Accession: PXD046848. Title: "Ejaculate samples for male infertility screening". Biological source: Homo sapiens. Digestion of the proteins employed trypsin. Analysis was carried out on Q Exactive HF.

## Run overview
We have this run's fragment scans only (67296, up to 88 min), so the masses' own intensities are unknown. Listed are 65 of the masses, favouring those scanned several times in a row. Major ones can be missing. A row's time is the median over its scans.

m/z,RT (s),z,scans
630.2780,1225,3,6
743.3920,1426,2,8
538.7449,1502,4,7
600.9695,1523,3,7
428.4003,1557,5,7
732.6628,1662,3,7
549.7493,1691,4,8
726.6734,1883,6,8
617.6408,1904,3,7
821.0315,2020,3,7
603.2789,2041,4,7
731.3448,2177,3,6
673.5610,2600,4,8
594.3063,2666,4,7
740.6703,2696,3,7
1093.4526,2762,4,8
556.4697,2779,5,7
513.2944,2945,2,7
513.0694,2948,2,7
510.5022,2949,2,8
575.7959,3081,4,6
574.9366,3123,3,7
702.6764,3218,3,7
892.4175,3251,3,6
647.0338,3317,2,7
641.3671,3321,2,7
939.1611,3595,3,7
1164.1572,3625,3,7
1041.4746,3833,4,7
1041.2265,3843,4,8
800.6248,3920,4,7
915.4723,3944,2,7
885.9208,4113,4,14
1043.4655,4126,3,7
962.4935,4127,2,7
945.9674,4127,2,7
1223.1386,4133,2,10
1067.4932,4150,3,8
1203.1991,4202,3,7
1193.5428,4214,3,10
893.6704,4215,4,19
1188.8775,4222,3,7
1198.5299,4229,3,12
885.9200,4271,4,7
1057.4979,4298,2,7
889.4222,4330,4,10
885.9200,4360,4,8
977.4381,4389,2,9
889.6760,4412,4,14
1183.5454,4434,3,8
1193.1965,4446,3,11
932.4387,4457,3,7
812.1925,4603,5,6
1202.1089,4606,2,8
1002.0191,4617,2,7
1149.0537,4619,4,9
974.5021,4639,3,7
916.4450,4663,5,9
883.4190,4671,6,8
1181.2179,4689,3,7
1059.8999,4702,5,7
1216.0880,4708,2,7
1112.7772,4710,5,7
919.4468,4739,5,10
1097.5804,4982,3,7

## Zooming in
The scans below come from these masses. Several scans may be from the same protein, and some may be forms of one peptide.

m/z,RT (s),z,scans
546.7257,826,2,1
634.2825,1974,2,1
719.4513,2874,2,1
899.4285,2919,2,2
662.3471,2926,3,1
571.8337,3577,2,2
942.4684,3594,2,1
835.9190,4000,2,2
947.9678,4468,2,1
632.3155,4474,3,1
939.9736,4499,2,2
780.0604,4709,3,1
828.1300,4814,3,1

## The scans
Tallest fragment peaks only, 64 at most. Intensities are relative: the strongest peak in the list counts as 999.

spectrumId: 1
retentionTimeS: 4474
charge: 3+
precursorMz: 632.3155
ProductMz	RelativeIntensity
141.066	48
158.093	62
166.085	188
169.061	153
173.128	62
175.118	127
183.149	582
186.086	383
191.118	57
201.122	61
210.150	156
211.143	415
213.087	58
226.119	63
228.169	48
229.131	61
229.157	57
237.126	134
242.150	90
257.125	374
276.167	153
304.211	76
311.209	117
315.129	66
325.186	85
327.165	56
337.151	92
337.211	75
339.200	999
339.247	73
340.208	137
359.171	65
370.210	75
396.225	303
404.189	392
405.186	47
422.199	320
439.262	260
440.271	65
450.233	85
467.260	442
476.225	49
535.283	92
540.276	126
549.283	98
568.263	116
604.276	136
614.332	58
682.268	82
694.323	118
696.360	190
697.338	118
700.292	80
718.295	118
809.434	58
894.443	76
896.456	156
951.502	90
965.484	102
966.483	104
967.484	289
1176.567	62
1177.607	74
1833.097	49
Putative peptide: GQETSTNPIASIFAW[+15.9949]TR
Confidence: moderate, 70%
Protein: Isocitrate dehydrogenase [NADP] cytoplasmic (IDH1, O75874), if the peptide is right
Fragment assignments: 175.118: y1, 276.167: y2, 549.283: y4, 696.360: y5, 809.434: y6, 896.456: y7, 967.484: y8, 186.086: b2, 315.129: b3, 718.295: b7, 169.061: b2-NH3, 700.292: b7-H2O, 158.093: a2, 325.186: int(NPI), 396.225: int(NPIA)

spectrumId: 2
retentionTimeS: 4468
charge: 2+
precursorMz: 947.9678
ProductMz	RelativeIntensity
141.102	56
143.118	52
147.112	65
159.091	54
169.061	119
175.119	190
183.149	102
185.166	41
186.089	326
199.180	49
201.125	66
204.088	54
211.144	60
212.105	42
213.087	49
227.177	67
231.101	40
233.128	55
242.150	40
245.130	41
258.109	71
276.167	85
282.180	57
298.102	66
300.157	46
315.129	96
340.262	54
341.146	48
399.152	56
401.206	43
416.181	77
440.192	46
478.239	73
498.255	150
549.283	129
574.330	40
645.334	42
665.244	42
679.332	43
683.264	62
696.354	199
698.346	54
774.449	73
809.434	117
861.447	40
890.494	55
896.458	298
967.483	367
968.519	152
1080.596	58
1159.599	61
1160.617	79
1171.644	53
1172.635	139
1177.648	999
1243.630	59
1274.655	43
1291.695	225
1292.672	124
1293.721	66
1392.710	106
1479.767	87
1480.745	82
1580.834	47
Putative peptide: GQETSTNPIASIFAW[+15.9949]TR
Confidence: strong, 90%
Protein: Isocitrate dehydrogenase [NADP] cytoplasmic (IDH1, O75874)
Fragment assignments: 175.119: y1, 276.167: y2, 478.239: y3, 549.283: y4, 696.354: y5, 809.434: y6, 896.458: y7, 967.483: y8, 1080.596: y9, 1177.648: y10, 1291.695: y11, 1392.710: y12, 1479.767: y13, 1580.834: y14, 186.089: b2, 315.129: b3, 416.181: b4, 679.332: y5-NH3, 1160.617: y10-NH3, 1274.655: y11-NH3, 169.061: b2-NH3, 298.102: b3-NH3, 399.152: b4-NH3, 183.149: int(PI-CO), 201.125: int(SI), 211.144: int(PI), 212.105: int(NP), 258.109: int(QE), 159.091: immonium W

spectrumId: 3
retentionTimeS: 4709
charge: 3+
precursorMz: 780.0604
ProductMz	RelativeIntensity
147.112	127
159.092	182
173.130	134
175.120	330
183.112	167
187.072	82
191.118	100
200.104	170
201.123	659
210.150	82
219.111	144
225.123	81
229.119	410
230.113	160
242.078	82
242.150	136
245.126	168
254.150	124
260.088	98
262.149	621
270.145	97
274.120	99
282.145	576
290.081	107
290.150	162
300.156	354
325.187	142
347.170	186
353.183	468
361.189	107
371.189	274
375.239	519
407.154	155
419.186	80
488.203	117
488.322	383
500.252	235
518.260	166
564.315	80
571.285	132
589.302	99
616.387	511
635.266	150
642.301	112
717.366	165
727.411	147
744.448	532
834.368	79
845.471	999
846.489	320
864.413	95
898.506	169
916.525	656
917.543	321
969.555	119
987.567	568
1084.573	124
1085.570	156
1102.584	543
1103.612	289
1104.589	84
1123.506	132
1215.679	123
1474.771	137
Putative peptide: EVAAFAQFGSDLDAATQQLLSR
Confidence: very strong, 99%
Protein: ATP synthase F(1) complex subunit alpha, mitochondrial (ATP5F1A, P25705)
Fragment assignments: 175.120: y1, 262.149: y2, 375.239: y3, 488.322: y4, 616.387: y5, 744.448: y6, 845.471: y7, 916.525: y8, 987.567: y9, 1102.584: y10, 1215.679: y11, 1474.771: y14, 229.119: b2, 300.156: b3, 371.189: b4, 518.260: b5, 589.302: b6, 717.366: b7, 864.413: b8, 1123.506: b11, 245.126: y2-NH3, 727.411: y6-NH3, 898.506: y8-H2O, 969.555: y9-H2O, 1084.573: y10-H2O, 1085.570: y10-NH3, 282.145: b3-H2O, 353.183: b4-H2O, 500.252: b5-H2O, 571.285: b6-H2O, 201.123: a2, 187.072: int(DA), 200.104: int(AQ), 230.113: int(TQ), 242.078: int(GSD-H2O), 242.150: int(QL), 260.088: int(GSD), 290.150: int(AAF), 361.189: int(AAFA)

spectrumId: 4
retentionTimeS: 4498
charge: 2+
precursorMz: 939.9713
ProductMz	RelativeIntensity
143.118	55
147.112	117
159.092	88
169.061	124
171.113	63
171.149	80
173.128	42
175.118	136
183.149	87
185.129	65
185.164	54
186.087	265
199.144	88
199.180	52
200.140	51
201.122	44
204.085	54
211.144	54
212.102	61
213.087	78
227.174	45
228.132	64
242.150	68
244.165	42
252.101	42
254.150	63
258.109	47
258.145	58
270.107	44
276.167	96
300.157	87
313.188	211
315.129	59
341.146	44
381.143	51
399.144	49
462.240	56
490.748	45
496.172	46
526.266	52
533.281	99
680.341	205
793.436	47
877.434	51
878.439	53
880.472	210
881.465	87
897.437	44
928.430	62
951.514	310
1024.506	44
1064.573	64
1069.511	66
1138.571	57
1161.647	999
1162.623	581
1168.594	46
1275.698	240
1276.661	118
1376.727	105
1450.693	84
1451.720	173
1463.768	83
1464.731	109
Against scan 2, this peptide measures about 15.99 Da lighter. The peaks in common include scan 2's b2, b3, y1 and y2. Moved by the same mass: that scan's y3 to 462.240, y4 to 533.281, y6 to 793.436, y7 to 880.472, y10 to 1161.647.
Putative peptide: GQETSTNPIASIFAWTR
Confidence: very strong, 99%
Protein: Isocitrate dehydrogenase [NADP] cytoplasmic (IDH1, O75874)
Fragment assignments: 175.118: y1, 276.167: y2, 462.240: y3, 533.281: y4, 680.341: y5, 793.436: y6, 880.472: y7, 951.514: y8, 1064.573: y9, 1161.647: y10, 1275.698: y11, 1376.727: y12, 1463.768: y13, 186.087: b2, 315.129: b3, 928.430: b9, 169.061: b2-NH3, 399.144: b4-NH3, 173.128: int(SI-CO), 183.149: int(PI-CO), 185.129: int(IA), 201.122: int(SI), 211.144: int(PI), 212.102: int(NP), 258.109: int(QE), 159.092: immonium W

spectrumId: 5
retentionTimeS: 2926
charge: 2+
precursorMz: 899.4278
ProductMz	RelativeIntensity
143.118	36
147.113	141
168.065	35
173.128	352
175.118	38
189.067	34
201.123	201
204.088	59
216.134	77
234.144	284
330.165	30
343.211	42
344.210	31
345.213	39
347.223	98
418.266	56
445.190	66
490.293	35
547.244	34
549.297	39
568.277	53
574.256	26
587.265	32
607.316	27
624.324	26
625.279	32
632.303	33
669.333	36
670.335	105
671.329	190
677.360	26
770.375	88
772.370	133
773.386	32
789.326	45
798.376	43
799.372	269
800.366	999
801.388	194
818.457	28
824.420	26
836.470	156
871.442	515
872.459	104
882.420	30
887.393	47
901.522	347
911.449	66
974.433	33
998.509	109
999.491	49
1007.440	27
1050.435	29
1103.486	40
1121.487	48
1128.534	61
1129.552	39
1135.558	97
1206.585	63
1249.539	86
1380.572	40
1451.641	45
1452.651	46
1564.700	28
Putative peptide: SIEDFAHSSFQMALSK
Confidence: very strong, 99%
Protein: Isocitrate dehydrogenase [NADP] cytoplasmic (IDH1, O75874)
Fragment assignments: 147.113: y1, 234.144: y2, 347.223: y3, 418.266: y4, 549.297: y5, 677.360: y6, 824.420: y7, 911.449: y8, 998.509: y9, 1135.558: y10, 568.277: y10²⁺, 1206.585: y11, 799.372: y14²⁺, 201.123: b2, 330.165: b3, 445.190: b4, 800.366: b7, 887.393: b8, 974.433: b9, 1121.487: b10, 1249.539: b11, 625.279: b11²⁺, 1380.572: b12, 1451.641: b13, 1564.700: b14, 216.134: y2-H2O, 574.256: b5-H2O, 1103.486: b10-H2O, 173.128: a2, 1452.651: b13 M+1

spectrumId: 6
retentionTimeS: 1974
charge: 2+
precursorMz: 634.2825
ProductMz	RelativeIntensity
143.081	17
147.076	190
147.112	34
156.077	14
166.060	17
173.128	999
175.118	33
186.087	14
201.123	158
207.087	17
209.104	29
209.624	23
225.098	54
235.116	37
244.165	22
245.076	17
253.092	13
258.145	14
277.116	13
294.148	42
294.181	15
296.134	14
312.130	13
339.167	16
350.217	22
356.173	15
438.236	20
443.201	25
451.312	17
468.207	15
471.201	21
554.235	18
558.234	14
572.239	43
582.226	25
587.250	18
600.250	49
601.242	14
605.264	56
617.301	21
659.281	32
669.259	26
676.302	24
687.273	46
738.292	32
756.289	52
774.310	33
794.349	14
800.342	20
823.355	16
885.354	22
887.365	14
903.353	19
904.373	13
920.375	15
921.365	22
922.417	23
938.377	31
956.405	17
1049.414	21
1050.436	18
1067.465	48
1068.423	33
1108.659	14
Compared with scan 5, the neutral mass is about 530.29 Da lighter. Shared peaks include scan 5's b2. Shifted by that mass: that scan's y9 to 468.207 (y4 here), y10 to 605.264 (y5 here), y11 to 676.302 (y6 here).
Putative peptide: SIEDFAHSSFQ
Confidence: very strong, 99%
Protein: Isocitrate dehydrogenase [NADP] cytoplasmic (IDH1, O75874)
Fragment assignments: 147.076: y1, 468.207: y4, 605.264: y5, 676.302: y6, 201.123: b2, 277.116: y2-NH3, 587.250: y5-H2O, 659.281: y6-NH3, 921.365: y8-NH3, 956.405: b9-H2O, 173.128: a2, 207.087: int(HS-H2O), 209.104: int(AH), 225.098: int(HS), 245.076: int(ED), 296.134: int(AHS), 312.130: int(HSS), 356.173: int(FAH), 443.201: int(FAHS)

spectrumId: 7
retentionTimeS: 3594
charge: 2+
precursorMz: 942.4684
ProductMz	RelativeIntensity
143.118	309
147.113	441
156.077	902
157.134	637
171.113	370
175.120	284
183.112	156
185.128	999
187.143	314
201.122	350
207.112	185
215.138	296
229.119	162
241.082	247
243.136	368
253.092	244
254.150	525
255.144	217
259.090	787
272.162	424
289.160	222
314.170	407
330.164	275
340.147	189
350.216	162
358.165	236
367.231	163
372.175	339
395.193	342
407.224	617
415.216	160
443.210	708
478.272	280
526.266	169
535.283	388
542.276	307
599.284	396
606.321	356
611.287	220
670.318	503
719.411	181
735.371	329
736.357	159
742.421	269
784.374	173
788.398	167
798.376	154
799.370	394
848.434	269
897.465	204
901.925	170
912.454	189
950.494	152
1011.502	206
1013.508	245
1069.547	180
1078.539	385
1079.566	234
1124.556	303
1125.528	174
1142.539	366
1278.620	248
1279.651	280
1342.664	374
Putative peptide: ALEEVSIETIEAGFM[+15.9949]TK
Confidence: very strong, 99%
Protein: Isocitrate dehydrogenase [NADP] cytoplasmic (IDH1, O75874)
Fragment assignments: 147.113: y1, 395.193: y3, 599.284: y5, 670.318: y6, 799.370: y7, 912.454: y8, 1013.508: y9, 1142.539: y10, 185.128: b2, 314.170: b3, 443.210: b4, 542.276: b5, 1342.664: b13, 535.283: y5-CH4SO, 606.321: y6-CH4SO, 1078.539: y10-CH4SO, 1125.528: y10-NH3, 157.134: a2, 415.216: a4, 330.164: int(SIE), 372.175: int(LEE)

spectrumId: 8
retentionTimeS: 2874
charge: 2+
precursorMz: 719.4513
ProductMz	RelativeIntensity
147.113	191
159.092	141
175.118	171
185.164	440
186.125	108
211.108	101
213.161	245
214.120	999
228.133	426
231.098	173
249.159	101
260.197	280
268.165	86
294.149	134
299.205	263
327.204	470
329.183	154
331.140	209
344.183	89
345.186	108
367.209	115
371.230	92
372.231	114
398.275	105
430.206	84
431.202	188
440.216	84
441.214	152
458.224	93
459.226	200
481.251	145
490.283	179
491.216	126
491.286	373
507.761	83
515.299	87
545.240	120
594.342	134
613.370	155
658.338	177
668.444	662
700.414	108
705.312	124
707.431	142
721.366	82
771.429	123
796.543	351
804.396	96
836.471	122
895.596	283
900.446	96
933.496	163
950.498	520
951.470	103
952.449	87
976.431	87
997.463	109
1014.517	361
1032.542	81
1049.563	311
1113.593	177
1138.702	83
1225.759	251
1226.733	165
Putative peptide: LVSGWVKPIIIGR
Confidence: very strong, 99%
Protein: Isocitrate dehydrogenase [NADP] cytoplasmic (IDH1, O75874)
Fragment assignments: 175.118: y1, 668.444: y6, 796.543: y7, 895.596: y8, 1138.702: y10, 1225.759: y11, 613.370: y11²⁺, 213.161: b2, 185.164: a2, 331.140: int(SGW), 430.206: int(VSGW), 159.092: immonium W

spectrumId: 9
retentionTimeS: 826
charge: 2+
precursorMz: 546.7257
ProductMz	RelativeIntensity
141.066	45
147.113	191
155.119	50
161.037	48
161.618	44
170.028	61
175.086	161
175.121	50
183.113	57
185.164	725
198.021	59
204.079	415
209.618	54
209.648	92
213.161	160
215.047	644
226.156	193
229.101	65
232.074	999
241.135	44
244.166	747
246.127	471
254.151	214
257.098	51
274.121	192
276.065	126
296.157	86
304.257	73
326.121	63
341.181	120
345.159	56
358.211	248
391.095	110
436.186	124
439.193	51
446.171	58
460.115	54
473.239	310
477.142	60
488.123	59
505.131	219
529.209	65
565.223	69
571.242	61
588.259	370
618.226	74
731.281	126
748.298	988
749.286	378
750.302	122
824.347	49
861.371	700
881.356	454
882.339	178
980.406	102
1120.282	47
Putative peptide: C[+57.0215]AGPQDMEGK
Confidence: weak, 60%
Protein: Slit homolog 1 protein (SLIT1, O75093), if the peptide is right
Fragment assignments: 147.113: y1, 861.371: y8, 232.074: b2, 204.079: a2

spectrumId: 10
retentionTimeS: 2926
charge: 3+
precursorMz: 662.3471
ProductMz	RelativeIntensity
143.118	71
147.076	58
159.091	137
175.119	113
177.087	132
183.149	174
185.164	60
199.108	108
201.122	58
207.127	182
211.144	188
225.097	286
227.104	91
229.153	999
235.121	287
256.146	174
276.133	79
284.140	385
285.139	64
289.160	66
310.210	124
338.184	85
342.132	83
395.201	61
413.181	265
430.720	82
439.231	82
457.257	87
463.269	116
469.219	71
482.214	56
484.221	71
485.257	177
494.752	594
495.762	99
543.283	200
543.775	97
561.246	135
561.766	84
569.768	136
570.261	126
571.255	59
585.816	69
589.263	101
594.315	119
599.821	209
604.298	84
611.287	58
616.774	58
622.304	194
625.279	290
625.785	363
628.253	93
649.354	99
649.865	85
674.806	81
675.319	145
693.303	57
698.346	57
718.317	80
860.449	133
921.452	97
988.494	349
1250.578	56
Putative peptide: ITKFENAFLSHVVSQHQ
Confidence: weak, 40%
Protein: ATP synthase F(1) complex subunit alpha, mitochondrial (ATP5F1A, P25705), if the peptide is right
Fragment assignments: 147.076: y1, 284.140: y2, 921.452: y8

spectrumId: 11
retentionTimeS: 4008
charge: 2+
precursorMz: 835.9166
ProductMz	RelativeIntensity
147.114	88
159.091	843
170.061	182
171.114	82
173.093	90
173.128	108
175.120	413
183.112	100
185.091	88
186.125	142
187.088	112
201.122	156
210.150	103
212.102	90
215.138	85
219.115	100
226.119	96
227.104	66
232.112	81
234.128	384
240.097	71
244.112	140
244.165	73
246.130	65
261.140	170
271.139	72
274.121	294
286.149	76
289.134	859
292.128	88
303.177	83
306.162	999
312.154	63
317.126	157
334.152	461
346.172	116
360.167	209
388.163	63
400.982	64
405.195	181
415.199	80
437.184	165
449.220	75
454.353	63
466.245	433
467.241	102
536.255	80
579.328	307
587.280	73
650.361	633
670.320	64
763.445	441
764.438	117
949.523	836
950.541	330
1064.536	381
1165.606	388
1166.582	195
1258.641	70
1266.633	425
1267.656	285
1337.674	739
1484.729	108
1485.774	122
Putative peptide: WFATTDWIAIYQR
Confidence: very strong, 99%
Protein: cAMP-dependent protein kinase catalytic subunit alpha (PRKACA, P17612) (or a close relative)
Fragment assignments: 175.120: y1, 303.177: y2, 466.245: y3, 579.328: y4, 650.361: y5, 763.445: y6, 949.523: y7, 1064.536: y8, 1165.606: y9, 1266.633: y10, 1337.674: y11, 1484.729: y12, 334.152: b2, 405.195: b3, 286.149: y2-NH3, 449.220: y3-NH3, 306.162: a2, 173.093: int(AT), 292.128: int(YQ), 415.199: int(DWI), 159.091: immonium W

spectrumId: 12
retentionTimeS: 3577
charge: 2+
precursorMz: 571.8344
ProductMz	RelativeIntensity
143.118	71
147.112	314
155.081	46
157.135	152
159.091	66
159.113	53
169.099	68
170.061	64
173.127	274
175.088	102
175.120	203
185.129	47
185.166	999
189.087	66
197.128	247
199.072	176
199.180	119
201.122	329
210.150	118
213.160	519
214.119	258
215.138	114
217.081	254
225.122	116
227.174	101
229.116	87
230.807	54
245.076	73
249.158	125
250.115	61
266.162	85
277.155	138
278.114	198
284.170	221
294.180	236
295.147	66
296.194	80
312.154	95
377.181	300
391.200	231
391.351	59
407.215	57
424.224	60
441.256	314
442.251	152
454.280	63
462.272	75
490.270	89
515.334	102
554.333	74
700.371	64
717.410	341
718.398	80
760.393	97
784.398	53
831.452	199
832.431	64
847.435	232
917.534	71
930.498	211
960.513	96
Putative peptide: VLVNYIFFK
Confidence: very strong, 99%
Protein: Alpha-1-antichymotrypsin (SERPINA3, P01011) (or a close relative)
Fragment assignments: 147.112: y1, 294.180: y2, 441.256: y3, 554.333: y4, 717.410: y5, 831.452: y6, 930.498: y7, 213.160: b2, 277.155: y2-NH3, 424.224: y3-NH3, 700.371: y5-NH3, 185.166: a2, 377.181: int(VNY), 391.200: int(NYI), 490.270: int(LVNY)

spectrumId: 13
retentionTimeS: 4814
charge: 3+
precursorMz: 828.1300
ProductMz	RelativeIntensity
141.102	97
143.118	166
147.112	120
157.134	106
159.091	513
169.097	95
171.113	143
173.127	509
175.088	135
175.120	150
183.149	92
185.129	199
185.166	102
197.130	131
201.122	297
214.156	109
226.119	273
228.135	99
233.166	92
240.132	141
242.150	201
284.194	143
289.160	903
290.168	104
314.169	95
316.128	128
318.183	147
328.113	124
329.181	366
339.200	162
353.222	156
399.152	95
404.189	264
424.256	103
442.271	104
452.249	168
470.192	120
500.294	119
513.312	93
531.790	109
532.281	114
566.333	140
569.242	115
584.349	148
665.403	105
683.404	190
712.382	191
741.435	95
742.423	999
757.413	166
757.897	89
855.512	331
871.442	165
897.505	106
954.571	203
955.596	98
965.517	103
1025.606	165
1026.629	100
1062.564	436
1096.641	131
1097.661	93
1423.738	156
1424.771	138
Putative peptide: GLFISLPQLPPSAVPAEFAWTIK
Confidence: strong, 90%
Protein: Tissue alpha-L-fucosidase (FUCA1, P04066)
Fragment assignments: 147.112: y1, 965.517: y8, 1062.564: y9, 531.790: y9²⁺, 757.413: y14²⁺, 171.113: b2, 318.183: b3, 500.294: b5-H2O, 143.118: a2, 159.091: immonium W

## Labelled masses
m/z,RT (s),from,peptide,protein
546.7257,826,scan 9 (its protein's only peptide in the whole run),C[+57.0215]AGPQDMEGK (uncertain),"SLIT1, if the peptide is right (rests on one peptide)"
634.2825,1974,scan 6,SIEDFAHSSFQ,IDH1
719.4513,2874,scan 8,LVSGWVKPIIIGR,IDH1
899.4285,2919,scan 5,SIEDFAHSSFQMALSK,IDH1
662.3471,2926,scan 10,ITKFENAFLSHVVSQHQ (only a guess),"ATP5F1A, if the peptide is right"
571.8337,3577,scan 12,VLVNYIFFK,SERPINA3 (or a close relative)
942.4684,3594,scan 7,ALEEVSIETIEAGFM[+15.9949]TK,IDH1
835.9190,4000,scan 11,WFATTDWIAIYQR,PRKACA (or a close relative)
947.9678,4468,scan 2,GQETSTNPIASIFAW[+15.9949]TR,IDH1
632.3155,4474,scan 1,GQETSTNPIASIFAW[+15.9949]TR (uncertain),"IDH1, if the peptide is right"
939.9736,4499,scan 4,GQETSTNPIASIFAWTR,IDH1
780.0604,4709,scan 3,EVAAFAQFGSDLDAATQQLLSR,ATP5F1A
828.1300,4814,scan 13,GLFISLPQLPPSAVPAEFAWTIK,FUCA1

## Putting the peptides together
- Scans 2, 4, 5, 6, 7 and 8: 5 peptides of Isocitrate dehydrogenase [NADP] cytoplasmic (IDH1, O75874). These scans cover residues 120-132, 188-203, 322-338 and 358-374 of its 414 residues. Scan 1 may belong here too.